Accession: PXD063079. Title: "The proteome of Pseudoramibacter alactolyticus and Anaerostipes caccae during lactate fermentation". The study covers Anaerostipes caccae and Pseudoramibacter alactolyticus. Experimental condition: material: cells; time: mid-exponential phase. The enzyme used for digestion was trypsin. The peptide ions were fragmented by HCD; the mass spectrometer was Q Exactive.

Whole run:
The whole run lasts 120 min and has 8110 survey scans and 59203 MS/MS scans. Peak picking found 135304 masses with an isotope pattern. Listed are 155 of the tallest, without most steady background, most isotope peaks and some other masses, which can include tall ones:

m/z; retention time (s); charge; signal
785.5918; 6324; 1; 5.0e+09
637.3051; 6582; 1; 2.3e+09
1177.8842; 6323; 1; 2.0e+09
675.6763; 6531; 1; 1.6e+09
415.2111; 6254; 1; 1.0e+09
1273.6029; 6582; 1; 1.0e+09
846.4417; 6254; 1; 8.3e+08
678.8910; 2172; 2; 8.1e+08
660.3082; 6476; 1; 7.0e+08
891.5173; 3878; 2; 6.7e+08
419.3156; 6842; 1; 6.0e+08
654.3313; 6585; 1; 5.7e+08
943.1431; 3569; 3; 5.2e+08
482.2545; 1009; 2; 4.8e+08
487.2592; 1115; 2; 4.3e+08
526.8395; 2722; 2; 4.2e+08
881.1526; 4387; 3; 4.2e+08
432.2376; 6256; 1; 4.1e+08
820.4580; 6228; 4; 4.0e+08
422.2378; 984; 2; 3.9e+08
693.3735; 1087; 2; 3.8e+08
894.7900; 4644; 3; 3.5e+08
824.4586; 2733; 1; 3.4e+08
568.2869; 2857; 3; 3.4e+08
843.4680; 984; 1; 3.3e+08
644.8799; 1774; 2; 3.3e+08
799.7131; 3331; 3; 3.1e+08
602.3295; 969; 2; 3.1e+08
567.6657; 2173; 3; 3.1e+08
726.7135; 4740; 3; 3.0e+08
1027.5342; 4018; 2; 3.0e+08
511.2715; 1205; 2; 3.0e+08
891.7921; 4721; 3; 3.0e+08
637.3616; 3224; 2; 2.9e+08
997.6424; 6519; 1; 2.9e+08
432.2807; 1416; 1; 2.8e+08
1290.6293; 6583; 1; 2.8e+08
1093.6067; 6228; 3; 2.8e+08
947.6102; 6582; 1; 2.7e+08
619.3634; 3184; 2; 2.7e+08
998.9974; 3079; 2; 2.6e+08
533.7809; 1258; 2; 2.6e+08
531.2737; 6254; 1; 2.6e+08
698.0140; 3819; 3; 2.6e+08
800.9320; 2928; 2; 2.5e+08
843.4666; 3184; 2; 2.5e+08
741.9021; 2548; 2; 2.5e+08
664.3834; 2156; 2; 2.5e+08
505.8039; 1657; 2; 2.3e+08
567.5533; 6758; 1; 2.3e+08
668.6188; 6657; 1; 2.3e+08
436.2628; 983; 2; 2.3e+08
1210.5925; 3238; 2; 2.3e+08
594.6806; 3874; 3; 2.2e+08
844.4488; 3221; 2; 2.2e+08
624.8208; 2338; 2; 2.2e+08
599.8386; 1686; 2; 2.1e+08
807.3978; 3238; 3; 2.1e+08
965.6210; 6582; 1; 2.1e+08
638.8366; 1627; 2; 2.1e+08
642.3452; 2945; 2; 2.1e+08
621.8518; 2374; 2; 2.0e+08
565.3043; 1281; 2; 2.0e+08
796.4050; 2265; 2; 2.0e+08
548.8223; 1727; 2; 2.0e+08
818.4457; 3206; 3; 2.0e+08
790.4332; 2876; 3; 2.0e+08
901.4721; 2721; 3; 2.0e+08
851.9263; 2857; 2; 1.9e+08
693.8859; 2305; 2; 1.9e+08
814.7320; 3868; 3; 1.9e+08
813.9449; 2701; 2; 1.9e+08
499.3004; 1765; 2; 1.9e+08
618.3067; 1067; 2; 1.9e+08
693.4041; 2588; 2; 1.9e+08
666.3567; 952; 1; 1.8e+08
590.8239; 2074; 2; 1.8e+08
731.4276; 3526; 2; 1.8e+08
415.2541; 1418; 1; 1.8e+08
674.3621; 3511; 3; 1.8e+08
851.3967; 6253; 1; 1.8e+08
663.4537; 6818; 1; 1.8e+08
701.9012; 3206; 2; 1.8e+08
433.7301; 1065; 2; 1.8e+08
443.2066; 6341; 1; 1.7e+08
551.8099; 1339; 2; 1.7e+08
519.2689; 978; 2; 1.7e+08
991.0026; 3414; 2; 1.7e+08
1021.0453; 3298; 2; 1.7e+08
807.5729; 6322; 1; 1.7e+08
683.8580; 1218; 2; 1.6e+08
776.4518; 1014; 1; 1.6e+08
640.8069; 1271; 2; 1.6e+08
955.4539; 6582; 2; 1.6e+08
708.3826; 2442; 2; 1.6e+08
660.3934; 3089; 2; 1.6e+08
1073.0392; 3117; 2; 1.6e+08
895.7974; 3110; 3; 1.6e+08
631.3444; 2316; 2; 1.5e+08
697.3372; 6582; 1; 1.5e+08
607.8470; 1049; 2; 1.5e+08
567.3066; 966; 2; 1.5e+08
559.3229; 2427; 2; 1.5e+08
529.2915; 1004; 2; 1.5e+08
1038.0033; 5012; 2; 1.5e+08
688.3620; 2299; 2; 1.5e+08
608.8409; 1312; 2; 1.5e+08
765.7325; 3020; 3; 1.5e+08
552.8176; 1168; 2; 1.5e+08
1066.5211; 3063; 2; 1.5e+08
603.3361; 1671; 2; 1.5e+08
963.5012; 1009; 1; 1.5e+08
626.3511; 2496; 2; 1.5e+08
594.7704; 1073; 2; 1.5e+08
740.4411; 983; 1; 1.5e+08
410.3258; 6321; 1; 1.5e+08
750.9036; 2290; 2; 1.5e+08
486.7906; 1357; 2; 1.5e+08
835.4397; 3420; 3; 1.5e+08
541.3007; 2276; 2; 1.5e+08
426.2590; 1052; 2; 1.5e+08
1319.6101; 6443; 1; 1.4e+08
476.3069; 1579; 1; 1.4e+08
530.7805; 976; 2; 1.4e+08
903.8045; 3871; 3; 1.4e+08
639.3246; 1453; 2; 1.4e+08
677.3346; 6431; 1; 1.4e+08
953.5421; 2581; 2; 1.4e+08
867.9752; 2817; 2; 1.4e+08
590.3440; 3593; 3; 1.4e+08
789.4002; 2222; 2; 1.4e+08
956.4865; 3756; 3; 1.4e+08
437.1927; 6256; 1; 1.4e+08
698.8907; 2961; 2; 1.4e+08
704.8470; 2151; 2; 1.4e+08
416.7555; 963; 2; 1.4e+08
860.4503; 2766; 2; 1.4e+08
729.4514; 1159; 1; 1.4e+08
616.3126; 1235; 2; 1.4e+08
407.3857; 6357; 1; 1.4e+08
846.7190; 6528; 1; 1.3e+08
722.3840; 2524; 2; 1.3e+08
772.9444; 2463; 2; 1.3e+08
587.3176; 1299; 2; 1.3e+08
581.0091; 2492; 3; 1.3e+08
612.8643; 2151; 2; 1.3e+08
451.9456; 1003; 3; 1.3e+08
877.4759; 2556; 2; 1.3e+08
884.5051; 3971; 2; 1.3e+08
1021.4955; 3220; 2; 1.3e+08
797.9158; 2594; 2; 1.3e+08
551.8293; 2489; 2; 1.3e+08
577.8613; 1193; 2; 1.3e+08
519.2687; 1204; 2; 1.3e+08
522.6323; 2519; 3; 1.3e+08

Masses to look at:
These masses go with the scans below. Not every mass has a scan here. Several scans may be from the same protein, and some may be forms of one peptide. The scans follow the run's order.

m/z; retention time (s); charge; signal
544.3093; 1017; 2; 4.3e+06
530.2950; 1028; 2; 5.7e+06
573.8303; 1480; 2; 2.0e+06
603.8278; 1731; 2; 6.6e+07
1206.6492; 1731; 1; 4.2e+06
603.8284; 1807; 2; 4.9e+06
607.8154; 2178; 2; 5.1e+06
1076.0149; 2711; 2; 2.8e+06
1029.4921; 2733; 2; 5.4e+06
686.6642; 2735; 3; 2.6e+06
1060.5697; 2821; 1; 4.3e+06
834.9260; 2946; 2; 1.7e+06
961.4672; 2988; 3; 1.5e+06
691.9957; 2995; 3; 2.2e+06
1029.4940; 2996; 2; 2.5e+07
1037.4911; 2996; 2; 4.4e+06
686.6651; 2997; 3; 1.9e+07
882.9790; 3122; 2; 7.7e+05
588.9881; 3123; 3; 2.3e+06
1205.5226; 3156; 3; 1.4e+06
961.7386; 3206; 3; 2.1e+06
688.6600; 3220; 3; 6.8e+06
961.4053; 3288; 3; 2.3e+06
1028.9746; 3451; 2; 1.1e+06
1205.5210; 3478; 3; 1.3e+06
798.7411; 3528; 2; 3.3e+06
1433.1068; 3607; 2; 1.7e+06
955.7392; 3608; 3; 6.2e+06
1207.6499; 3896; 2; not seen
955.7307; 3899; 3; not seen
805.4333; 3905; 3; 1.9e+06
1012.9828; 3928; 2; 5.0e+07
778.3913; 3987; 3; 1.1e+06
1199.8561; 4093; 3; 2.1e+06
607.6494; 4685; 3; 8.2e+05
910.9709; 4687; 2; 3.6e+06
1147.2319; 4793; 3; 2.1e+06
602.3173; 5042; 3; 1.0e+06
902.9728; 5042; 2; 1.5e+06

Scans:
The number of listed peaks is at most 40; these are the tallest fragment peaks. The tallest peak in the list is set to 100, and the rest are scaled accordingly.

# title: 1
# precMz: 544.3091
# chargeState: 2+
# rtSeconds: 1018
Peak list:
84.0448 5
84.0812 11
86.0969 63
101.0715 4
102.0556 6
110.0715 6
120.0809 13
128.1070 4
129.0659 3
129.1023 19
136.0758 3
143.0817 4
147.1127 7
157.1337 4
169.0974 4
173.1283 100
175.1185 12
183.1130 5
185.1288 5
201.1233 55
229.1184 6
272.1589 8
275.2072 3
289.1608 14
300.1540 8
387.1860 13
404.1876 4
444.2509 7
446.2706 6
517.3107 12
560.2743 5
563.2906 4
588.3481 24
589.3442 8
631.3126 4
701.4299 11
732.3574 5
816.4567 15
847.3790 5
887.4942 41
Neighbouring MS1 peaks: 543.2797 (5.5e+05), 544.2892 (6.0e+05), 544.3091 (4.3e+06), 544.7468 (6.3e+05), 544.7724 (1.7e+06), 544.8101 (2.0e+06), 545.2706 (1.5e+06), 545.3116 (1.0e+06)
Peaks accounted for: 173.1283: a2; 86.0969: imm(L/I); 201.1233: b2; 887.4942: y9; 588.3481: y6; 129.1023: y1-18; 816.4567: y8; 387.1860: b4; 517.3107: y5; 84.0812: imm(K-17); 701.4299: y7; 272.1589: b3; 300.1540: internal IAD; 444.2509: y9^2+; 147.1127: y1; 229.1184: internal DI; 446.2706: y4; 183.1130: b2-18; 185.1288: internal IA; 157.1337: internal IA-28; 143.0817: internal AA; 101.0715: internal AG-28; 129.0659: internal AG; 275.2072: y2
Top candidate: SIADIAAGNKK
Match probability: 0.99

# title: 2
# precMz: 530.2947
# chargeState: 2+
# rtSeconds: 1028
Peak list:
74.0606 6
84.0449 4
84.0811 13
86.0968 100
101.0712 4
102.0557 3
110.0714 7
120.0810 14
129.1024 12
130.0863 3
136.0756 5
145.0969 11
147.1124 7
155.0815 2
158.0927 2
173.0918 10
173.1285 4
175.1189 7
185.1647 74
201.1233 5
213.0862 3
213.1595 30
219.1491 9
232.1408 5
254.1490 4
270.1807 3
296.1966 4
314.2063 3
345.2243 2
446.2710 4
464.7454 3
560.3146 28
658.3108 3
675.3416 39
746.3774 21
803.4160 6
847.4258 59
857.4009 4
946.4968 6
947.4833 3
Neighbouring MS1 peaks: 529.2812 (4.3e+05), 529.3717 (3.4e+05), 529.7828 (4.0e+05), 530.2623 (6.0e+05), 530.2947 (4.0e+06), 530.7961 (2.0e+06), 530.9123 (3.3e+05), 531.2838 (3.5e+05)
Peaks accounted for: 86.0968: imm(L/I); 185.1647: a2; 847.4258: y8; 675.3416: y6; 213.1595: b2; 560.3146: y5; 746.3774: y7; 145.0969: internal TA-28; 173.0918: internal TA; 175.1189: y1; 74.0606: imm(T); 946.4968: y9; 201.1233: internal VT; 232.1408: y2; 173.1285: internal VT-28; 296.1966: b3-18; 446.2710: y4; 658.3108: y6-17; 314.2063: b3; 464.7454: y9-18^2+; 345.2243: y3; 155.0815: internal TA-18; 158.0927: y1-17
Top candidate: IVTAN[Deamidated]NTIGR
Match probability: 0.98

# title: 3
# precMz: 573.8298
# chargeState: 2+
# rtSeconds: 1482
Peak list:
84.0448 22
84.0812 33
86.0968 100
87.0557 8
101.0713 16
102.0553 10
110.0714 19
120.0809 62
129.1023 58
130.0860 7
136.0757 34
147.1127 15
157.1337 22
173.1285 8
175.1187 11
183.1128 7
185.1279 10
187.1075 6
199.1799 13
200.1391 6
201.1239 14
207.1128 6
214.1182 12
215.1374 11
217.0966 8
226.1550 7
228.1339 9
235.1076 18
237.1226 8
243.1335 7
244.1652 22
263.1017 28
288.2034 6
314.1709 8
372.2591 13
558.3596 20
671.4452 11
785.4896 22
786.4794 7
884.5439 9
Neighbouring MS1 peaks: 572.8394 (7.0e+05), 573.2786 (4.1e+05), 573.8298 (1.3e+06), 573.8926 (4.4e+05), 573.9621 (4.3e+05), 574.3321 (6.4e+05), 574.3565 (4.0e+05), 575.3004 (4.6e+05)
Peaks accounted for: 86.0968: imm(L/I); 120.0809: imm(F); 129.1023: y1-18; 84.0812: imm(K-17); 263.1017: b2; 244.1652: y2; 785.4896: y7; 558.3596: y5; 235.1076: a2; 147.1127: y1; 201.1239: internal LS; 372.2591: y3; 214.1182: internal VN; 671.4452: y6; 228.1339: internal NL; 173.1285: internal LS-28; 87.0557: imm(N); 226.1550: y2-18; 183.1128: internal LS-18; 130.0860: y1-17; 187.1075: internal SV; 200.1391: internal NL-28
Top candidate: FDVNLSVKPK
Match probability: 0.99

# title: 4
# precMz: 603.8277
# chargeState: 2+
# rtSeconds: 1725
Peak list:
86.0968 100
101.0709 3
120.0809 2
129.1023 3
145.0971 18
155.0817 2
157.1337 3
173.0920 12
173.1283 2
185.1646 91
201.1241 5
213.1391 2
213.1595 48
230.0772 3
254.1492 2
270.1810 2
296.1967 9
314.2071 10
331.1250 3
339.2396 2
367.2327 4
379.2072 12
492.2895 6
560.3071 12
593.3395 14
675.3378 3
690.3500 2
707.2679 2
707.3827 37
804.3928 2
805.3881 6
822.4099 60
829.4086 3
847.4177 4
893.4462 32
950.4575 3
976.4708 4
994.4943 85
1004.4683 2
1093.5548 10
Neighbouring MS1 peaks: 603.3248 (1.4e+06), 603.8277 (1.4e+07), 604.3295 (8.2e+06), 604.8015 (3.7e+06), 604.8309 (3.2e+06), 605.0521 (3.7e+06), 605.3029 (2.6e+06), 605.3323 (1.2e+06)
Relative to scan 2, this peptide measures about 147.07 Da heavier. Shared peaks include that scan's b2 and b3. Moved by the same mass: scan 2's y2 to 379.2072 (y3 here), y3 to 492.2895 (y4 here), y4 to 593.3395 (y5 here), y5 to 707.3827 (y6 here), y6 to 822.4099 (y7 here).
Peaks accounted for: 86.0968: imm(L/I); 185.1646: a2; 994.4943: y9; 822.4099: y7; 213.1595: b2; 707.3827: y6; 893.4462: y8; 145.0971: internal TA-28; 593.3395: y5; 379.2072: y3; 173.0920: internal TA; 314.2071: b3; 1093.5548: y10; 296.1967: b3-18; 492.2895: y4; 805.3881: y7-17; 201.1241: internal VT; 367.2327: b4-18; 230.0772: internal N[Deamidated]N; 331.1250: internal N[Deamidated]NT; 690.3500: y6-17; 804.3928: y7-18; 155.0817: internal TA-18; 173.1283: internal VT-28; 120.0809: imm(F)
Top candidate: IVTAN[Deamidated]NTIGRF
Match probability: 0.98

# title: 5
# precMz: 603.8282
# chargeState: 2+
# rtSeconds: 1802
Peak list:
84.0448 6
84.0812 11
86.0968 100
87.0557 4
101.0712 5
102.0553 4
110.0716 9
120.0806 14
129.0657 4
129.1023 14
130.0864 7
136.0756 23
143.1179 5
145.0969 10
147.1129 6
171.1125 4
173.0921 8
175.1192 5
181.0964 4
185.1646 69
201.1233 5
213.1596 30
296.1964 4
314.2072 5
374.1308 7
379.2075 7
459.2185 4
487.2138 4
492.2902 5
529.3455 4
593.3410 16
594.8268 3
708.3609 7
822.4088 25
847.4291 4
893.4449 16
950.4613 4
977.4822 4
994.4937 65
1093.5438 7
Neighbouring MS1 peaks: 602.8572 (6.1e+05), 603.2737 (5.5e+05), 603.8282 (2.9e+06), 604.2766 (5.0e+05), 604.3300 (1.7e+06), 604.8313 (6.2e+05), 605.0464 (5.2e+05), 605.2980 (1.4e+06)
The same precursor as scan 4. A modification may sit on another residue here, which would move the fragments between the two sites. The peaks in common include that scan's b2, b3, y3, y4, y5, y7, y8 and y9.
Peaks accounted for: 86.0968: imm(L/I); 185.1646: a2; 994.4937: y9; 213.1596: b2; 822.4088: y7; 593.3410: y5; 893.4449: y8; 120.0806: imm(F); 145.0969: internal TA-28; 173.0921: internal TA; 708.3609: y6; 379.2075: y3; 201.1233: internal VT; 314.2072: b3; 492.2902: y4; 143.1179: internal IG-28; 171.1125: internal IG; 87.0557: imm(N); 296.1964: b3-18; 594.8268: prec-18^2+
Top candidate: IVTANN[Deamidated]TIGRF
Match probability: 0.95

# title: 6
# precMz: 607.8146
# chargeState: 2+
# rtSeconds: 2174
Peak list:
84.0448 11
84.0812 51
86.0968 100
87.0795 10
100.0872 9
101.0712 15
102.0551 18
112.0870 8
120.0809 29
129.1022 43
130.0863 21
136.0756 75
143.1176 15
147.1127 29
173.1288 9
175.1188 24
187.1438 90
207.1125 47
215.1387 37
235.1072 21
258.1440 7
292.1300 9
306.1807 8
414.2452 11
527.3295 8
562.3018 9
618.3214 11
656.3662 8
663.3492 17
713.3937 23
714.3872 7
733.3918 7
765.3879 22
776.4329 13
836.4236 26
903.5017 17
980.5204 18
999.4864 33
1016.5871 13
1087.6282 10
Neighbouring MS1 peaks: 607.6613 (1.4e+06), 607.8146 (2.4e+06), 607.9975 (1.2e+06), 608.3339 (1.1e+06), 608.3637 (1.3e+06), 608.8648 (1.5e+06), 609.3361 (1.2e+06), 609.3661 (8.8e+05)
Peaks accounted for: 86.0968: imm(L/I); 187.1438: internal LT-28; 136.0756: imm(Y); 84.0812: imm(K-17); 207.1125: a2; 129.1022: y1-18; 215.1387: internal LT; 147.1127: y1; 120.0809: imm(F); 235.1072: b2; 130.0863: y1-17; 980.5204: y9; 663.3492: y6; 101.0712: imm(Q); 776.4329: y7; 84.0448: imm(Q-17); 292.1300: b3; 562.3018: y5
Top candidate: AYGFLTGQVMK
Match probability: 0.99

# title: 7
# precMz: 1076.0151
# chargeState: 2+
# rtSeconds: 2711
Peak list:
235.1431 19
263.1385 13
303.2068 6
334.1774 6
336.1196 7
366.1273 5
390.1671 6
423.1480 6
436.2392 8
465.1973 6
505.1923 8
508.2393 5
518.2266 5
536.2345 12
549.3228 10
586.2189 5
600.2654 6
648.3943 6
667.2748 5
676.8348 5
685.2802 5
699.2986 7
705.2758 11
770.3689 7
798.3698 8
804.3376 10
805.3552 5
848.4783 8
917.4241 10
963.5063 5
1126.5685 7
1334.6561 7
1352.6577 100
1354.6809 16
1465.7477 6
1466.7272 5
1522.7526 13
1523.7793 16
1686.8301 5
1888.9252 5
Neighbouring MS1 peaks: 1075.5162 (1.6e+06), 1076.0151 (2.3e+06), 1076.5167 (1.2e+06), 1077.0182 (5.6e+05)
Peaks accounted for: 1352.6577: y12; 235.1431: a2; 263.1385: b2; 1522.7526: y14; 705.2758: internal PEYDAE; 549.3228: y5; 505.1923: internal PEYD; 848.4783: y8; 798.3698: b7; 436.2392: y4; 1126.5685: y10; 770.3689: a7; 336.1196: internal DYG; 1334.6561: y12-18; 423.1480: internal SDYG; 1465.7477: y13; 334.1774: internal YGL; 465.1973: b4; 390.1671: internal PEY; 648.3943: y6; 963.5063: y9; 676.8348: y12^2+; 685.2802: b6; 366.1273: internal SDY; 667.2748: b6-18
Top candidate: YVSDYGLPEYDAEVLTTSK selected as M+1
Match probability: 0.99

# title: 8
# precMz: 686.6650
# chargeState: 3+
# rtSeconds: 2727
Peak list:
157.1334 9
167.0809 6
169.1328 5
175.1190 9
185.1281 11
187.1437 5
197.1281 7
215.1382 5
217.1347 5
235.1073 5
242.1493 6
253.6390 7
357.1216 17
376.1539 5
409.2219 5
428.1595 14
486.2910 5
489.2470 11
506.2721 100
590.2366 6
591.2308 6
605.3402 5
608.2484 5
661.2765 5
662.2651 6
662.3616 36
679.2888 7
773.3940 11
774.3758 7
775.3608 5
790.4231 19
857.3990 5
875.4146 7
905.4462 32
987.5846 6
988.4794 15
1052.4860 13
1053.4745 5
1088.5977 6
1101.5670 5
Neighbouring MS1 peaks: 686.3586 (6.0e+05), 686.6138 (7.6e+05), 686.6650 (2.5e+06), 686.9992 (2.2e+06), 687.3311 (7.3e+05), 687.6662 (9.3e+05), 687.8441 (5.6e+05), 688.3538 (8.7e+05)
Peaks accounted for: 506.2721: y4; 662.3616: y6; 905.4462: y8; 790.4231: y7; 357.1216: b3-17; 988.4794: b9-18; 428.1595: b4-17; 1052.4860: y9; 773.3940: y7-17; 489.2470: y4-17; 185.1281: internal AL; 175.1190: y1; 157.1334: internal AL-28; 197.1281: internal VP; 253.6390: y4^2+; 679.2888: b6; 875.4146: b8-18; 591.2308: b5-17; 662.2651: b6-17; 590.2366: b5-18; 661.2765: b6-18; 376.1539: internal LM[Oxidation]D; 605.3402: y5; 169.1328: internal VP-28; 215.1382: internal LT; 409.2219: y3; 235.1073: internal AY; 187.1437: internal LT-28; 608.2484: b5; 1101.5670: y10-64
Top candidate: QMNAYALTLM[Oxidation]DQGVPFSR
Match probability: 0.99

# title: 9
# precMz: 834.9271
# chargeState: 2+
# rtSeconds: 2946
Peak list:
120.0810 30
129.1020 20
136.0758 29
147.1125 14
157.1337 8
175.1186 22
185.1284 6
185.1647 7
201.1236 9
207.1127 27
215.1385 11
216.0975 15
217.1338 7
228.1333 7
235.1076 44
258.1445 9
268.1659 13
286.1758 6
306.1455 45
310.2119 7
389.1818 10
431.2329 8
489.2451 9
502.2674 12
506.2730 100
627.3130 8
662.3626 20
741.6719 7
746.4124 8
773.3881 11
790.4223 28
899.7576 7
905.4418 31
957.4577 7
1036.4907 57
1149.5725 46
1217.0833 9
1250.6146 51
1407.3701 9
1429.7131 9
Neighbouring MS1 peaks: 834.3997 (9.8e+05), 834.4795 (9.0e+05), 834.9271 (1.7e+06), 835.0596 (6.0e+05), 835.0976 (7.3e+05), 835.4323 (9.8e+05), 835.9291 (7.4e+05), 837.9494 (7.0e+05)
Relative to scan 8, this peptide measures about 389.13 Da lighter. Recurring here: that scan's y1, y4, y6, y7 and y8.
Peaks accounted for: 506.2730: y4; 1036.4907: y9; 1250.6146: y11; 1149.5725: y10; 306.1455: b3; 235.1076: b2; 905.4418: y8; 120.0810: imm(F); 136.0758: imm(Y); 790.4223: y7; 207.1127: a2; 175.1186: y1; 662.3626: y6; 268.1659: internal ALT-18; 502.2674: b5-18; 773.3881: y7-17; 215.1385: internal LT; 489.2451: y4-17; 157.1337: internal AL-28; 286.1758: internal ALT; 185.1284: internal AL
Top candidate: AYALTLMDQGVPFSR
Match probability: 0.99

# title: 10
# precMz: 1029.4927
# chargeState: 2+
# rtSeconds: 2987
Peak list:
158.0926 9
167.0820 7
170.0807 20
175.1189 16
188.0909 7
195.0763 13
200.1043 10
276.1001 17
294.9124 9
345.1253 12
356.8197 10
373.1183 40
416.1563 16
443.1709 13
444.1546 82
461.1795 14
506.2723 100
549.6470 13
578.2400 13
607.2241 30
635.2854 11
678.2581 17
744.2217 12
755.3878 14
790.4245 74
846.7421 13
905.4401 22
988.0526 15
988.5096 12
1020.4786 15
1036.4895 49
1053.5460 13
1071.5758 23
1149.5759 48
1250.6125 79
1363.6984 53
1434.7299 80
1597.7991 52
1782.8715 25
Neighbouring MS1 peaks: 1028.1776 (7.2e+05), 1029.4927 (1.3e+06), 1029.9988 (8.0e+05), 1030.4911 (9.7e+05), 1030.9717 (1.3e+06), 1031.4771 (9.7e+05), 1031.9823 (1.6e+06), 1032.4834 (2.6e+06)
The same neutral mass as scan 8, in a different charge state, but 4 min later. A modification may sit on another residue here, which would move the fragments between the two sites. The peaks in common include that scan's y1, y4, y7 and y8.
Peaks accounted for: 506.2723: y4; 444.1546: b4-17; 1434.7299: y13; 1250.6125: y11; 790.4245: y7; 1363.6984: y12; 1597.7991: y14; 1036.4895: y9; 1149.5759: y10; 373.1183: b3-17; 607.2241: b5-17; 1782.8715: y16; 905.4401: y8; 276.1001: b2; 678.2581: b6-17; 175.1189: y1; 1020.4786: prec-18^2+; 461.1795: b4; 443.1709: b4-18; 158.0926: y1-17
Top candidate: QM[Oxidation]NAYALTLMDQGVPFSR
Match probability: 0.99

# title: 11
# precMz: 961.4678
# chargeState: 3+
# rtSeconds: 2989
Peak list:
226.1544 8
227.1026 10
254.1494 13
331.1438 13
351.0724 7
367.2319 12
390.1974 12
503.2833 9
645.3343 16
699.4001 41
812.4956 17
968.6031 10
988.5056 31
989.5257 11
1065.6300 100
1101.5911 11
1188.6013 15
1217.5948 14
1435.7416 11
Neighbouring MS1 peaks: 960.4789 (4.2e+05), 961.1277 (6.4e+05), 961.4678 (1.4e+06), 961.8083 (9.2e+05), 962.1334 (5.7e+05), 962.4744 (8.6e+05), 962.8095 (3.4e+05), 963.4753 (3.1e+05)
Peaks accounted for: 1065.6300: y10; 699.4001: y6; 812.4956: y7; 254.1494: internal PGV; 331.1438: internal C[Carbamidomethyl]LG; 390.1974: y3; 367.2319: internal PGVL; 227.1026: internal PE; 503.2833: y4
Top candidate: FGDPENTHTC[Carbamidomethyl]PVC[Carbamidomethyl]LGMPGVLPVINEK selected as M+1
Match probability: 0.60
Not ruled out: anything else 0.40

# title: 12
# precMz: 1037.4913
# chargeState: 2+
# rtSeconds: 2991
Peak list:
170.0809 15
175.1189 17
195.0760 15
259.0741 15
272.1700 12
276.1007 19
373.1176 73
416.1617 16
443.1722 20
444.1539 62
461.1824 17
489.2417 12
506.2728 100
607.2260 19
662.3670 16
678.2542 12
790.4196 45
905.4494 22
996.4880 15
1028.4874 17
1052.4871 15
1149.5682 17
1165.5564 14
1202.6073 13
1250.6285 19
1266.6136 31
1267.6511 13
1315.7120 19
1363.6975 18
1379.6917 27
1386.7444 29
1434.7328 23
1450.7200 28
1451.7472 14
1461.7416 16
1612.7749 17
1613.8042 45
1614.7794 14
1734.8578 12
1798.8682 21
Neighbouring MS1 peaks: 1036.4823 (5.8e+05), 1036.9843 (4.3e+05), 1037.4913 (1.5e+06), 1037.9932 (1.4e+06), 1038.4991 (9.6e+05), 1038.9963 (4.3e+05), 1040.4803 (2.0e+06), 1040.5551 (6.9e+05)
Compared with scan 8, this peptide measures about 15.99 Da heavier. Shared peaks include scan 8's y1, y4, y6, y7, y8 and y9.
Peaks accounted for: 506.2728: y4; 373.1176: b3-17; 444.1539: b4-17; 790.4196: y7; 1613.8042: y14; 1266.6136: y11; 1386.7444: y13-64; 1450.7200: y13; 1379.6917: y12; 905.4494: y8; 1798.8682: y16; 443.1722: b4-18; 607.2260: b5-17; 276.1007: b2; 175.1189: y1; 1028.4874: prec-18^2+; 461.1824: b4; 662.3670: y6; 259.0741: b2-17; 1052.4871: y9; 1165.5564: y10; 489.2417: y4-17; 678.2542: b6-17
Top candidate: QM[Oxidation]NAYALTLM[Oxidation]DQGVPFSR
Match probability: 0.99

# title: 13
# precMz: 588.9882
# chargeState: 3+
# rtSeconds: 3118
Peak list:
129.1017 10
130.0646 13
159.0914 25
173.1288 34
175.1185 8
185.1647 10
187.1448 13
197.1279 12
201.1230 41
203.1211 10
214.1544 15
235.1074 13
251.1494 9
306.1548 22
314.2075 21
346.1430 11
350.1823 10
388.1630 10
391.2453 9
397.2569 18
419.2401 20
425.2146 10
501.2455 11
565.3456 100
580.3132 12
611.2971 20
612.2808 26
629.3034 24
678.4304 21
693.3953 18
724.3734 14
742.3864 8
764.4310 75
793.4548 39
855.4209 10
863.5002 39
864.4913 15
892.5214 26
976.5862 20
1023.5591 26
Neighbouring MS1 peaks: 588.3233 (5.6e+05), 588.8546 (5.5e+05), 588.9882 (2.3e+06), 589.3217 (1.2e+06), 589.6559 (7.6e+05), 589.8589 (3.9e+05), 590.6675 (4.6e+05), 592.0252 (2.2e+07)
Peaks accounted for: 565.3456: y5; 201.1230: internal IS; 793.4548: y7; 173.1288: internal IS-28; 892.5214: y8; 1023.5591: y9; 612.2808: b5-17; 159.0914: imm(W); 629.3034: b5; 306.1548: internal PAH; 678.4304: y6; 611.2971: b5-18; 419.2401: internal IPAH; 397.2569: y3; 214.1544: a2; 724.3734: b6-18; 346.1430: internal MVD; 501.2455: internal ISNW; 425.2146: b4-18; 855.4209: b7-18; 388.1630: internal SNW; 129.1017: y1-18; 251.1494: internal HL; 742.3864: b6
Top candidate: QISNWLMVDIPAHLK
Match probability: 0.99

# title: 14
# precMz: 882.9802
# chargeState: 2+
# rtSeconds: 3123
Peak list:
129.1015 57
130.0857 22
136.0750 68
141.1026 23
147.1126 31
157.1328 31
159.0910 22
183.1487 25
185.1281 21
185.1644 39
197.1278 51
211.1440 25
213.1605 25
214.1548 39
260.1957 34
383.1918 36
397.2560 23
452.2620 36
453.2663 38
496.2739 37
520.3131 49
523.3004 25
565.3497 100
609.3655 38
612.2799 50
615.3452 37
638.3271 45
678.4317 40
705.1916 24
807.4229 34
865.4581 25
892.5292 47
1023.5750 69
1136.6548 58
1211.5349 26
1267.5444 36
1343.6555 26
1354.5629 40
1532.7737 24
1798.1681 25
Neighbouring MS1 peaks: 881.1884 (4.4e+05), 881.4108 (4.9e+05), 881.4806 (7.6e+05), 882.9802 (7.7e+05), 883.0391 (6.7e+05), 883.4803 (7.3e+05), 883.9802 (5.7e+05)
The same neutral mass as scan 13, at another charge and at about the same time. Recurring here: scan 13's y3, y5, y6, y8 and y9.
Peaks accounted for: 565.3497: y5; 1023.5750: y9; 1136.6548: y10; 129.1015: y1-18; 612.2799: b5-17; 892.5292: y8; 678.4317: y6; 214.1548: a2; 260.1957: y2; 147.1126: y1; 397.2560: y3; 130.0857: y1-17; 159.0910: imm(W)
Top candidate: QISNWLMVDIPAHLK
Match probability: 0.99

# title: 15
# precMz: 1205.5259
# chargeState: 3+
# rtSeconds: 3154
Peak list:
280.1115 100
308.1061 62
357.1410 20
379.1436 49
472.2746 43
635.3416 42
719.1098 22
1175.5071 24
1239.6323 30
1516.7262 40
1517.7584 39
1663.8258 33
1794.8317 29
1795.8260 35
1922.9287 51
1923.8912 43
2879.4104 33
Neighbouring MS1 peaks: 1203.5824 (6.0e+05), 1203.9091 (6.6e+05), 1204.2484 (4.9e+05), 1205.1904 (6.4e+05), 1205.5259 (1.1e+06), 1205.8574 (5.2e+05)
Peaks accounted for: 280.1115: a2; 308.1061: b2; 1922.9287: y16; 379.1436: b3; 472.2746: y4; 635.3416: y5; 1516.7262: y13; 1795.8260: y15 isotope; 1663.8258: y14; 1239.6323: y10; 1794.8317: y15
Top candidate: C[Carbamidomethyl]FASDTAM[Oxidation]EC[Carbamidomethyl]TTEAVQMFGGYGYIRDYPVEK selected as M+2
Match probability: 0.85
Not ruled out: anything else 0.15

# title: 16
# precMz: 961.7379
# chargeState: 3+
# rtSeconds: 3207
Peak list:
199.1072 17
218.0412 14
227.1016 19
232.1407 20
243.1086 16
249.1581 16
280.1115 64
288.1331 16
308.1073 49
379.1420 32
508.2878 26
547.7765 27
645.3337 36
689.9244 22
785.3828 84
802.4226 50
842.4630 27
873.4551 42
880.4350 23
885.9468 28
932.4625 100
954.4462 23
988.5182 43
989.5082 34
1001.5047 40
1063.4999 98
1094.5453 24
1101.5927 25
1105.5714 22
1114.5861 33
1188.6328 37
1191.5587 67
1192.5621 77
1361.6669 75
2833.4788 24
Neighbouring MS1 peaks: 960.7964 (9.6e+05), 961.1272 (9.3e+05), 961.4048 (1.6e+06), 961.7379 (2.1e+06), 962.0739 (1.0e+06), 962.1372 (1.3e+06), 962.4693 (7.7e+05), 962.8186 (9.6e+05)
Peaks accounted for: 932.4625: y8; 1063.4999: y9; 1192.5621: y10 isotope; 1361.6669: y12; 1191.5587: y10; 280.1115: a2; 308.1073: b2; 379.1420: b3; 508.2878: y4
Top candidate: C[Carbamidomethyl]FASDTAM[Oxidation]EC[Carbamidomethyl]TTEAVQMFGGYGYIR selected as M+2
Match probability: 0.90

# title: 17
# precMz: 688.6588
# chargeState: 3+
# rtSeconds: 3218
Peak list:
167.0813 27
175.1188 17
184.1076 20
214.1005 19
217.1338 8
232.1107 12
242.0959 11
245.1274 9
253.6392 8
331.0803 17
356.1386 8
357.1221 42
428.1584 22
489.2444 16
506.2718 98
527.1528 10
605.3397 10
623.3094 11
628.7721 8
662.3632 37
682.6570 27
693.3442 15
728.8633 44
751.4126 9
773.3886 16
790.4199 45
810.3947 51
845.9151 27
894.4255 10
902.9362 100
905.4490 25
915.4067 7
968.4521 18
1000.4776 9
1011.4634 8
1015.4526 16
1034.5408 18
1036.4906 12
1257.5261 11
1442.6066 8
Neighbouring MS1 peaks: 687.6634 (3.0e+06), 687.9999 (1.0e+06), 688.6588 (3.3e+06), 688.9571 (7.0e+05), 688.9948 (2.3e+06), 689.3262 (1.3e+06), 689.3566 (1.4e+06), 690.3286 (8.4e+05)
Peaks accounted for: none
Top candidate: no confident match

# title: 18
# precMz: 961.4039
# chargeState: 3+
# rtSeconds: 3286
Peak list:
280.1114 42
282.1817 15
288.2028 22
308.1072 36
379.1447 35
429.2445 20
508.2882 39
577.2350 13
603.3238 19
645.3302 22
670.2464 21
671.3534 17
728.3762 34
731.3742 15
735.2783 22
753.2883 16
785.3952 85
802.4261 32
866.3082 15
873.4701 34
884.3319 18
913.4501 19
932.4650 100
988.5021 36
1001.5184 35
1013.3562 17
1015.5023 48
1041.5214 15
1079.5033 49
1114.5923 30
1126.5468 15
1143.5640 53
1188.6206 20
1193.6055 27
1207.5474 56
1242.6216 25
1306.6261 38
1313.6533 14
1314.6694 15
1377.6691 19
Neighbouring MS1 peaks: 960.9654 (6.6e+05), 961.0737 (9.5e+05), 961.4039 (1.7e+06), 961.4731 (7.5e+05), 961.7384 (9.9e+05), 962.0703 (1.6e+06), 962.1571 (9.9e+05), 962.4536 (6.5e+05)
Peaks accounted for: 932.4650: y8; 785.3952: y7; 1207.5474: y10; 1143.5640: y10-64; 1079.5033: y9; 1015.5023: y9-64; 280.1114: a2; 508.2882: y4; 1306.6261: y11; 308.1072: b2; 379.1447: b3; 728.3762: y6; 1242.6216: y11-64; 735.2783: b7-18; 288.2028: y2; 1377.6691: y12; 884.3319: b8; 671.3534: y5; 753.2883: b7; 866.3082: b8-18
Top candidate: C[Carbamidomethyl]FASDTAMEC[Carbamidomethyl]TTEAVQM[Oxidation]FGGYGYIR selected as M+1
Match probability: 0.99

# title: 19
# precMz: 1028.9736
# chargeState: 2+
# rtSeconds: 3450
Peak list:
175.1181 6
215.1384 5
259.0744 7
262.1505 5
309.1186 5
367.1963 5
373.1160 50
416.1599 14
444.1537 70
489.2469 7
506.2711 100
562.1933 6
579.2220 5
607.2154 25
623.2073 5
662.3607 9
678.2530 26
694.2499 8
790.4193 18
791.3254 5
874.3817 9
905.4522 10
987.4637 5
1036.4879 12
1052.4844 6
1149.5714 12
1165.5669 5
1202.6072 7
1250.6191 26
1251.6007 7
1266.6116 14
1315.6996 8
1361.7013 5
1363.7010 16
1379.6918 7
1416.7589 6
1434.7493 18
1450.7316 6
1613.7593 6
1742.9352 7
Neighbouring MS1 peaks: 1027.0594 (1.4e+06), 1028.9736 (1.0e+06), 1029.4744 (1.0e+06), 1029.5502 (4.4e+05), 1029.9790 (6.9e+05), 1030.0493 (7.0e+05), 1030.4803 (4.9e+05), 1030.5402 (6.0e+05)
Against scan 10, the neutral mass is about 1.04 Da lighter. Recurring here: that scan's y1, y4, y7 and y8.
Peaks accounted for: 506.2711: y4; 444.1537: b4; 373.1160: b3; 678.2530: b6; 607.2154: b5; 790.4193: y7; 1266.6116: y11; 416.1599: a4; 905.4522: y8; 662.3607: y6; 874.3817: b8-18; 1315.6996: y12-64; 489.2469: y4-17; 259.0744: b2; 1202.6072: y11-64; 1379.6918: y12; 1450.7316: y13; 175.1181: y1; 1052.4844: y9; 1165.5669: y10; 579.2220: a5; 987.4637: b9-18; 262.1505: y2; 309.1186: b3-64; 215.1384: internal LT
Top candidate: [Gln->pyro-Glu]-QM[Oxidation]NAYALTLM[Oxidation]DQGVPFSR
Match probability: 0.99

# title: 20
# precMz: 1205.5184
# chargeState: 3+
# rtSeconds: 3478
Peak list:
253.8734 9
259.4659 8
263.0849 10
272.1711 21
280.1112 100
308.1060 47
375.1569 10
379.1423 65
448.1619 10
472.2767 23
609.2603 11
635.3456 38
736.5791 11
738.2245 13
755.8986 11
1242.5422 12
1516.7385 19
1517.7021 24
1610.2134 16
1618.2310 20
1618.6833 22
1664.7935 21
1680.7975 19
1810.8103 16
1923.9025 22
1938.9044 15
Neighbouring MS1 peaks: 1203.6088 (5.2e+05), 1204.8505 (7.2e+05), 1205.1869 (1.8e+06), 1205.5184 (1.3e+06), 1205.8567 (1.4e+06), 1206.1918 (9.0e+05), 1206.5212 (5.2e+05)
Peaks accounted for: 280.1112: a2; 379.1423: b3; 308.1060: b2; 635.3456: y5; 472.2767: y4; 1516.7385: y13; 1938.9044: y16; 448.1619: b4-18
Top candidate: C[Carbamidomethyl]FASDTAMEC[Carbamidomethyl]TTEAVQM[Oxidation]FGGYGYIRDYPVEK selected as M+2
Match probability: 0.40
Not ruled out: C[Carbamidomethyl]FASDTAM[Oxidation]EC[Carbamidomethyl]TTEAVQMFGGYGYIRDYPVEK selected as M+2 0.15; anything else 0.45
Same sequence; the site is what is uncertain.

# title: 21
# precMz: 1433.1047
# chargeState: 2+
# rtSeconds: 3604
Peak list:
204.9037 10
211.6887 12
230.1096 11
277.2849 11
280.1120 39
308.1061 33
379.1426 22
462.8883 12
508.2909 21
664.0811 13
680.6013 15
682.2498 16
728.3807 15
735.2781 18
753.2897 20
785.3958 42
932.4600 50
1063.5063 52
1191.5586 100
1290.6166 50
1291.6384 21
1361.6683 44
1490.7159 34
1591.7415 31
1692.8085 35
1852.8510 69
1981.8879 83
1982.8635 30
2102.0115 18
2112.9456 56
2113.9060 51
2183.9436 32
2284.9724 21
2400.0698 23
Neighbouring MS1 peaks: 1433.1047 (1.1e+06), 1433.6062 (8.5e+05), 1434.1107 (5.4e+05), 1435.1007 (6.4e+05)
Peaks accounted for: 1191.5586: y10; 1981.8879: y17; 1852.8510: y16; 2112.9456: y18; 1063.5063: y9; 932.4600: y8; 1290.6166: y11; 1361.6683: y12; 785.3958: y7; 280.1120: a2; 1692.8085: y15; 1490.7159: y13; 308.1061: b2; 2183.9436: y19; 1591.7415: y14; 2400.0698: y21; 379.1426: b3; 508.2909: y4; 2284.9724: y20; 753.2897: b7; 735.2781: b7-18; 682.2498: b6; 728.3807: y6
Top candidate: C[Carbamidomethyl]FASDTAMEC[Carbamidomethyl]TTEAVQMFGGYGYIR
Match probability: 0.99

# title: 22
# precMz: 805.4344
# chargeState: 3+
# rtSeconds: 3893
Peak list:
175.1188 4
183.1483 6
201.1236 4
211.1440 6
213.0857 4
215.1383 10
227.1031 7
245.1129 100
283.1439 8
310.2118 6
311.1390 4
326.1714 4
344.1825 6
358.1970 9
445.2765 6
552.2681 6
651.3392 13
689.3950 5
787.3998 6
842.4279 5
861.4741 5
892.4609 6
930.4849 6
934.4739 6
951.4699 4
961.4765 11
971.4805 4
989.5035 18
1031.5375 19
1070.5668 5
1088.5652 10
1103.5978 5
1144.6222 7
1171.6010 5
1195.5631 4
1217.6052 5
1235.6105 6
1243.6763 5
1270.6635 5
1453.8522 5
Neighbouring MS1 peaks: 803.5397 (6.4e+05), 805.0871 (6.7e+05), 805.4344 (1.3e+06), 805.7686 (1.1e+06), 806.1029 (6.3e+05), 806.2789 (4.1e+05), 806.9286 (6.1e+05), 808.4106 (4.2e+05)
Peaks accounted for: 1031.5375: y9; 651.3392: internal PEPDLV; 961.4765: b8; 283.1439: a2; 1144.6222: y10; 930.4849: y8; 552.2681: internal PEPDL; 310.2118: internal LVP; 445.2765: y4; 1171.6010: b10; 1243.6763: y11; 1270.6635: b11; 326.1714: internal PDL; 311.1390: b2
Top candidate: YFPEPDLVPIVITDEQIAQVK
Match probability: 0.90

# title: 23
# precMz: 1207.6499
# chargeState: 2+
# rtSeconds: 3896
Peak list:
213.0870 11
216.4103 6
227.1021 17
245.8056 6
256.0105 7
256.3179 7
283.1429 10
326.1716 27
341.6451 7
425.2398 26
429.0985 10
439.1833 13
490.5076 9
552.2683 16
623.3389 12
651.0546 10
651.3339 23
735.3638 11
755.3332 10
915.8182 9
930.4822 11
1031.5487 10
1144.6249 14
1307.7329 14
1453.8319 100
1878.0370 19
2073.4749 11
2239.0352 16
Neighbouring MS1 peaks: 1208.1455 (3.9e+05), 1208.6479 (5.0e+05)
The same neutral mass as scan 22, in a different charge state and at about the same time. Shared peaks include scan 22's y8, y9 and y10.
Peaks accounted for: 1453.8319: y13; 326.1716: internal PDL; 425.2398: internal PDLV; 651.3339: internal PEPDLV; 1878.0370: y17; 552.2683: internal PEPDL; 1144.6249: y10; 439.1833: internal PEPD; 930.4822: y8; 1031.5487: y9; 283.1429: a2
Top candidate: YFPEPDLVPIVITDEQIAQVK
Match probability: 0.90

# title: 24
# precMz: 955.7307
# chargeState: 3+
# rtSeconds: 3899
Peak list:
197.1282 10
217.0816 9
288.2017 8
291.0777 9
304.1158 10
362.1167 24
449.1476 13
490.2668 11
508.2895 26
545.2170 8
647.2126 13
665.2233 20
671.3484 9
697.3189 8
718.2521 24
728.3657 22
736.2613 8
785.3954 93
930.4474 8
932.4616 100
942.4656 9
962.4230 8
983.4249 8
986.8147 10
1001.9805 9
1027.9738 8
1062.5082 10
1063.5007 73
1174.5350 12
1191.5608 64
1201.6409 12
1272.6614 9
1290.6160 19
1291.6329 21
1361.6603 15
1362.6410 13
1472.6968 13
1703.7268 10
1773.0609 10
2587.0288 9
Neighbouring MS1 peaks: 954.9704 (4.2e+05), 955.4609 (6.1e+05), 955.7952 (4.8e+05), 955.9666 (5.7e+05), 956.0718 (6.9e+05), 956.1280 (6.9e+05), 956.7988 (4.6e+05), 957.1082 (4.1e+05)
The same neutral mass as scan 21, at another charge, but 5 min later. Recurring here: that scan's y4, y6, y7, y8, y9, y10, y11 and y12.
Peaks accounted for: 932.4616: y8; 785.3954: y7; 1063.5007: y9; 1191.5608: y10; 508.2895: y4; 728.3657: y6; 1290.6160: y11; 1361.6603: y12; 1472.6968: y13-18; 1174.5350: y10-17; 304.1158: internal SDT; 671.3484: y5; 217.0816: internal DT; 288.2017: y2
Top candidate: C[Carbamidomethyl]FASDTAMEC[Carbamidomethyl]TTEAVQMFGGYGYIR
Match probability: 0.90

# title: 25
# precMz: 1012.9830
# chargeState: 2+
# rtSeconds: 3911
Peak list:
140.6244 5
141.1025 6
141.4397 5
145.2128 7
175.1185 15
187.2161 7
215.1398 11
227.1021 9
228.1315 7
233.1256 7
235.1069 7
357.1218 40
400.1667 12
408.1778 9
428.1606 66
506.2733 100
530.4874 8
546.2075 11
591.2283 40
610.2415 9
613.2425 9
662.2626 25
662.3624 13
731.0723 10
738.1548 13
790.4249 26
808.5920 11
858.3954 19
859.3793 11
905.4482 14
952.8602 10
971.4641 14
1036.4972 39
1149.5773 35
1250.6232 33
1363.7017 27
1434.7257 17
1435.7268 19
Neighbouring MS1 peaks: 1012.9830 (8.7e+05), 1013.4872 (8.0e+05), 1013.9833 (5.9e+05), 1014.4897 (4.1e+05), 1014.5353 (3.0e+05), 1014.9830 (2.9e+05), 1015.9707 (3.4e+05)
Against scan 19, this peptide measures about 31.98 Da lighter. Recurring here: that scan's y1, y4, y6, y7 and y8.
Peaks accounted for: 506.2733: y4; 428.1606: b4; 357.1218: b3; 591.2283: b5; 1036.4972: y9; 1149.5773: y10; 1250.6232: y11; 1363.7017: y12; 790.4249: y7; 662.2626: b6; 1435.7268: y13 isotope; 858.3954: b8-18; 1434.7257: y13; 175.1185: y1; 971.4641: b9-18; 905.4482: y8; 662.3624: y6; 400.1667: a4; 859.3793: b8-17; 215.1398: internal LT; 235.1069: internal AY
Top candidate: [Gln->pyro-Glu]-QMNAYALTLMDQGVPFSR
Match probability: 0.99

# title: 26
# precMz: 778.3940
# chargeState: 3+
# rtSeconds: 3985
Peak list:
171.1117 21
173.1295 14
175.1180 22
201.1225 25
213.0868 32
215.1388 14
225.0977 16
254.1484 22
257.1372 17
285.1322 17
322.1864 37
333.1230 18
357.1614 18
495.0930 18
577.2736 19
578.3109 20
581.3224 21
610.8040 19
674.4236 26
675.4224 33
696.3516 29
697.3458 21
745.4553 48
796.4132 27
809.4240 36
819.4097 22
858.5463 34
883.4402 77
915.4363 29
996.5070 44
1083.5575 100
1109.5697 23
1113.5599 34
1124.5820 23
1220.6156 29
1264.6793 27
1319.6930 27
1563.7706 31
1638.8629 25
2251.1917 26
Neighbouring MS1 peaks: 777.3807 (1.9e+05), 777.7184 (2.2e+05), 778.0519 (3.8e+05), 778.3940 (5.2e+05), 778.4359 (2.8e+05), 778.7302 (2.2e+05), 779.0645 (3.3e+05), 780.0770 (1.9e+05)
Peaks accounted for: 1083.5575: y11; 883.4402: y9; 996.5070: y10; 322.1864: b3; 1113.5599: b10; 1220.6156: y12; 915.4363: b8; 796.4132: y8; 1319.6930: y13; 201.1225: internal TV; 175.1180: y1; 578.3109: y6; 610.8040: y12^2+; 257.1372: internal HF-28; 285.1322: internal HF; 225.0977: internal HS; 173.1295: internal TV-28
Top candidate: ALHFDTETVVHSLSAFAAGFGR
Match probability: 0.90

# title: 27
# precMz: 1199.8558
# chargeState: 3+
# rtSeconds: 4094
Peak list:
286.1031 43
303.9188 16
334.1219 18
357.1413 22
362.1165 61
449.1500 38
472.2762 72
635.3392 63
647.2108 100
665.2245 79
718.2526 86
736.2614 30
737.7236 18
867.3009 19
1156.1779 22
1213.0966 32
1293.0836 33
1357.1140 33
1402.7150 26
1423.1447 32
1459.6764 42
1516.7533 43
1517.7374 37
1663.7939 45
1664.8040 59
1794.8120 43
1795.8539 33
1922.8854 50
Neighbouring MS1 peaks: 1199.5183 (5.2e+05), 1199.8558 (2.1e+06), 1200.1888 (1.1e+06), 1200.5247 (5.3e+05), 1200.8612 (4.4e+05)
Peaks accounted for: 472.2762: y4; 635.3392: y5; 1664.8040: y14 isotope; 1922.8854: y16; 1663.7939: y14; 1516.7533: y13; 1357.1140: y23^2+; 1402.7150: y11
Top candidate: C[Carbamidomethyl]FASDTAMEC[Carbamidomethyl]TTEAVQMFGGYGYIRDYPVEK selected as M+1
Match probability: 0.60
Not ruled out: anything else 0.40

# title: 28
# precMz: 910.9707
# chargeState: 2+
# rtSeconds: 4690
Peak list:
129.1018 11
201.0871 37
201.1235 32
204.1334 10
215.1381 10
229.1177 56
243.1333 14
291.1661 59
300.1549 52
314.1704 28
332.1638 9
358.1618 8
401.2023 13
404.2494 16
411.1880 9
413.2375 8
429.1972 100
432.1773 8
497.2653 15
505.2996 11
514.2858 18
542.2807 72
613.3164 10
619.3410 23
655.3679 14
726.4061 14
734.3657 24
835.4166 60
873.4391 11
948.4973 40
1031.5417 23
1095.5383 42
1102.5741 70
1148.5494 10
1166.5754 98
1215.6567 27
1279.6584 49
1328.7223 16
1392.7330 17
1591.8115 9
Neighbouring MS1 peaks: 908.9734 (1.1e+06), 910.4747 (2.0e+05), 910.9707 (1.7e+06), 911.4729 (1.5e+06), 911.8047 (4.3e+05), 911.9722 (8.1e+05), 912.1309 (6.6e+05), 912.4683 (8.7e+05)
Peaks accounted for: 429.1972: b4; 1166.5754: y11; 542.2807: b5; 1102.5741: y11-64; 835.4166: y8; 291.1661: y3; 229.1177: b2; 300.1549: b3; 1279.6584: y12; 1095.5383: y10; 948.4973: y9; 201.0871: internal AE; 201.1235: a2; 314.1704: internal LAE; 1215.6567: y12-64; 734.3657: y7; 619.3410: y6; 1031.5417: y10-64; 514.2858: a5; 1392.7330: y13; 404.2494: y4; 243.1333: internal EL; 655.3679: b6; 726.4061: b7; 401.2023: a4; 873.4391: b8; 505.2996: y5; 129.1018: y1-18; 215.1381: internal IT; 204.1334: y2; 1148.5494: y11-18; 411.1880: b4-18; 332.1638: internal IAM[Oxidation]
Top candidate: DLAELIAM[Oxidation]ITDNTISGK
Match probability: 0.99

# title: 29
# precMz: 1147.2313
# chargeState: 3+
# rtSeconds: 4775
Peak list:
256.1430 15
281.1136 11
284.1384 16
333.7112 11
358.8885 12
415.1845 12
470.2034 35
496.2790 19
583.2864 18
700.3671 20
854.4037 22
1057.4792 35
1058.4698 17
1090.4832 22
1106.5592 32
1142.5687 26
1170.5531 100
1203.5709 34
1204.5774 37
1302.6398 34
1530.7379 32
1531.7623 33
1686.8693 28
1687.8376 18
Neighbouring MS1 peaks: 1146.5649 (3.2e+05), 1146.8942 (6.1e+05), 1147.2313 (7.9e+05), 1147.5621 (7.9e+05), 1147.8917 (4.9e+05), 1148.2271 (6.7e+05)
Peaks accounted for: none
Top candidate: no confident match

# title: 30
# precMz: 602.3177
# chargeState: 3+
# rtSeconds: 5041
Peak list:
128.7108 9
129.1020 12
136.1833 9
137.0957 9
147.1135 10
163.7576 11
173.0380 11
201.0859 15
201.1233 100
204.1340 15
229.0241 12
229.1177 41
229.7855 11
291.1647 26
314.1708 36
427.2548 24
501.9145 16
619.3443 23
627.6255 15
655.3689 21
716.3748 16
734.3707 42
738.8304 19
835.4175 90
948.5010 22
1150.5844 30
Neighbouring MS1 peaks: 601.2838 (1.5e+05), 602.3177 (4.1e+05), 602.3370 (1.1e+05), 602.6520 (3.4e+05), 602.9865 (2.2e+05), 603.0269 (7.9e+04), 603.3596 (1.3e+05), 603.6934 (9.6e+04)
Against scan 28, this peptide measures about 16.00 Da lighter. The peaks in common include that scan's b2, b6, y2, y3, y6, y7, y8 and y9. Shifted by that mass: scan 28's y11 to 1150.5844.
Peaks accounted for: 201.1233: a2; 835.4175: y8; 734.3707: y7; 229.1177: b2; 314.1708: internal LAE; 1150.5844: y11; 291.1647: y3; 427.2548: internal LAEL; 619.3443: y6; 948.5010: y9; 655.3689: b6; 201.0859: internal AE; 204.1340: y2; 129.1020: y1-18; 147.1135: y1
Top candidate: DLAELIAMITDNTISGK
Match probability: 0.99

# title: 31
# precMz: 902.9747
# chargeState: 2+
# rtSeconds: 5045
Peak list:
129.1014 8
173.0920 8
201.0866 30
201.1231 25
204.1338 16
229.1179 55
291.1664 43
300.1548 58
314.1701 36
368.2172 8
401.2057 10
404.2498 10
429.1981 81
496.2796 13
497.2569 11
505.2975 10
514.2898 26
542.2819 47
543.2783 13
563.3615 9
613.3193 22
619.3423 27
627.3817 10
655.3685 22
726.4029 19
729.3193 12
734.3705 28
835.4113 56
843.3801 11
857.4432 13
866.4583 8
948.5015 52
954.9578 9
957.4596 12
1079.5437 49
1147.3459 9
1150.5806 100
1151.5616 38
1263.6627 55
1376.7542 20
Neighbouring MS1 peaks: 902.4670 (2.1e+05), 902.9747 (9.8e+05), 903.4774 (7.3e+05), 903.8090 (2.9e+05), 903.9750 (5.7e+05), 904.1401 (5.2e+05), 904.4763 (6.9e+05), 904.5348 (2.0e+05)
The same neutral mass as scan 30, at another charge and at about the same time. Recurring here: scan 30's b6, y2, y3, y6, y7, y8, y9 and y11.
Peaks accounted for: 1150.5806: y11; 429.1981: b4; 300.1548: b3; 835.4113: y8; 1263.6627: y12; 229.1179: b2; 948.5015: y9; 1079.5437: y10; 542.2819: b5; 291.1664: y3; 314.1701: internal LAE; 201.0866: internal AE; 734.3705: y7; 619.3423: y6; 514.2898: a5; 201.1231: a2; 655.3685: b6; 1376.7542: y13; 726.4029: b7; 204.1338: y2; 857.4432: b8; 505.2975: y5; 404.2498: y4; 401.2057: a4; 173.0920: internal AE-28; 129.1014: y1-18
Top candidate: DLAELIAMITDNTISGK
Match probability: 0.99

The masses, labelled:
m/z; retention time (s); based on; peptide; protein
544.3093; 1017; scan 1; SIADIAAGNKK; gatB
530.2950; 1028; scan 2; IVTAN[Deamidated]NTIGR; Acyl-CoA dehydrogenase, C-terminal domain protein (E6MHP3)
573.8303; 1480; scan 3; FDVNLSVKPK; gatB
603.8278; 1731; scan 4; IVTAN[Deamidated]NTIGRF; Acyl-CoA dehydrogenase, C-terminal domain protein (E6MHP3)
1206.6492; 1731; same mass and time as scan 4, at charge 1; IVTAN[Deamidated]NTIGRF; Acyl-CoA dehydrogenase, C-terminal domain protein (E6MHP3)
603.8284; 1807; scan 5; IVTANN[Deamidated]TIGRF; Acyl-CoA dehydrogenase, C-terminal domain protein (E6MHP3)
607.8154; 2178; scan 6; AYGFLTGQVMK; gatB
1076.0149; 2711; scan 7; YVSDYGLPEYDAEVLTTSK selected as M+1; gatB
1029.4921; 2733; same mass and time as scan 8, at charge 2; QMNAYALTLM[Oxidation]DQGVPFSR; Acyl-CoA dehydrogenase, C-terminal domain protein (E6MHP3)
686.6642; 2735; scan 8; QMNAYALTLM[Oxidation]DQGVPFSR; Acyl-CoA dehydrogenase, C-terminal domain protein (E6MHP3)
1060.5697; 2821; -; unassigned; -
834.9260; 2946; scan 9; AYALTLMDQGVPFSR; Acyl-CoA dehydrogenase, C-terminal domain protein (E6MHP3)
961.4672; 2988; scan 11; FGDPENTHTC[Carbamidomethyl]PVC[Carbamidomethyl]LGMPGVLPVINEK selected as M+1 (uncertain); gatB, if the peptide is right
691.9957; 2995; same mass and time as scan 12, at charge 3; QM[Oxidation]NAYALTLM[Oxidation]DQGVPFSR; Acyl-CoA dehydrogenase, C-terminal domain protein (E6MHP3)
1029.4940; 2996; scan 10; QM[Oxidation]NAYALTLMDQGVPFSR; Acyl-CoA dehydrogenase, C-terminal domain protein (E6MHP3)
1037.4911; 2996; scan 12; QM[Oxidation]NAYALTLM[Oxidation]DQGVPFSR; Acyl-CoA dehydrogenase, C-terminal domain protein (E6MHP3)
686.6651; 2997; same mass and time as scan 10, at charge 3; QM[Oxidation]NAYALTLMDQGVPFSR; Acyl-CoA dehydrogenase, C-terminal domain protein (E6MHP3)
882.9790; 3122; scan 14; QISNWLMVDIPAHLK; gatB
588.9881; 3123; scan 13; QISNWLMVDIPAHLK; gatB
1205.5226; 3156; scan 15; C[Carbamidomethyl]FASDTAM[Oxidation]EC[Carbamidomethyl]TTEAVQMFGGYGYIRDYPVEK selected as M+2; Acyl-CoA dehydrogenase, C-terminal domain protein (E6MHP3)
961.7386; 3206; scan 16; C[Carbamidomethyl]FASDTAM[Oxidation]EC[Carbamidomethyl]TTEAVQMFGGYGYIR selected as M+2; Acyl-CoA dehydrogenase, C-terminal domain protein (E6MHP3)
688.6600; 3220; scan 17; unassigned; -
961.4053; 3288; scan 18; C[Carbamidomethyl]FASDTAMEC[Carbamidomethyl]TTEAVQM[Oxidation]FGGYGYIR selected as M+1; Acyl-CoA dehydrogenase, C-terminal domain protein (E6MHP3)
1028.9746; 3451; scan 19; [Gln->pyro-Glu]-QM[Oxidation]NAYALTLM[Oxidation]DQGVPFSR; Acyl-CoA dehydrogenase, C-terminal domain protein (E6MHP3)
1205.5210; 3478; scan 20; C[Carbamidomethyl]FASDTAMEC[Carbamidomethyl]TTEAVQM[Oxidation]FGGYGYIRDYPVEK selected as M+2 (only a guess); Acyl-CoA dehydrogenase, C-terminal domain protein (E6MHP3), if the peptide is right
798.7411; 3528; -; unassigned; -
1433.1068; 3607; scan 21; C[Carbamidomethyl]FASDTAMEC[Carbamidomethyl]TTEAVQMFGGYGYIR; Acyl-CoA dehydrogenase, C-terminal domain protein (E6MHP3)
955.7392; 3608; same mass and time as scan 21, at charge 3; C[Carbamidomethyl]FASDTAMEC[Carbamidomethyl]TTEAVQMFGGYGYIR; Acyl-CoA dehydrogenase, C-terminal domain protein (E6MHP3)
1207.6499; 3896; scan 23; YFPEPDLVPIVITDEQIAQVK; gatB
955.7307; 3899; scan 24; C[Carbamidomethyl]FASDTAMEC[Carbamidomethyl]TTEAVQMFGGYGYIR; Acyl-CoA dehydrogenase, C-terminal domain protein (E6MHP3)
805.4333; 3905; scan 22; YFPEPDLVPIVITDEQIAQVK; gatB
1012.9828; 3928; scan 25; [Gln->pyro-Glu]-QMNAYALTLMDQGVPFSR; Acyl-CoA dehydrogenase, C-terminal domain protein (E6MHP3)
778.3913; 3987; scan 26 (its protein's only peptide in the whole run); ALHFDTETVVHSLSAFAAGFGR; murT (rests on one peptide)
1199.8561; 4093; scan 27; C[Carbamidomethyl]FASDTAMEC[Carbamidomethyl]TTEAVQMFGGYGYIRDYPVEK selected as M+1 (uncertain); Acyl-CoA dehydrogenase, C-terminal domain protein (E6MHP3), if the peptide is right
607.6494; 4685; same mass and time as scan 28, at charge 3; DLAELIAM[Oxidation]ITDNTISGK; gatB
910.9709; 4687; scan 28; DLAELIAM[Oxidation]ITDNTISGK; gatB
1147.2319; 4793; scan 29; unassigned; -
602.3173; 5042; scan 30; DLAELIAMITDNTISGK; gatB
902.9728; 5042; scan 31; DLAELIAMITDNTISGK; gatB

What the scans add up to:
- Scans 1, 3, 6, 7, 13, 14, 22, 23, 28, 30 and 31: 7 peptides of Aspartyl/glutamyl-tRNA(Asn/Gln) amidotransferase subunit B (gatB, E6MEU3). These scans cover residues 192-201, 270-290, 304-322, 340-354, 369-385 and 434-455 of its 480 residues. Scan 11 may belong here too.
- Scans 2, 4, 5, 8, 9, 10, 12, 15, 16, 18, 19, 21, 24 and 25: 6 peptides of Acyl-CoA dehydrogenase, C-terminal domain protein (HMP0721_1528, E6MHP3). These scans cover residues 296-313, 320-350 and 370-380 of its 380 residues. Scans 20 and 27 may belong here too.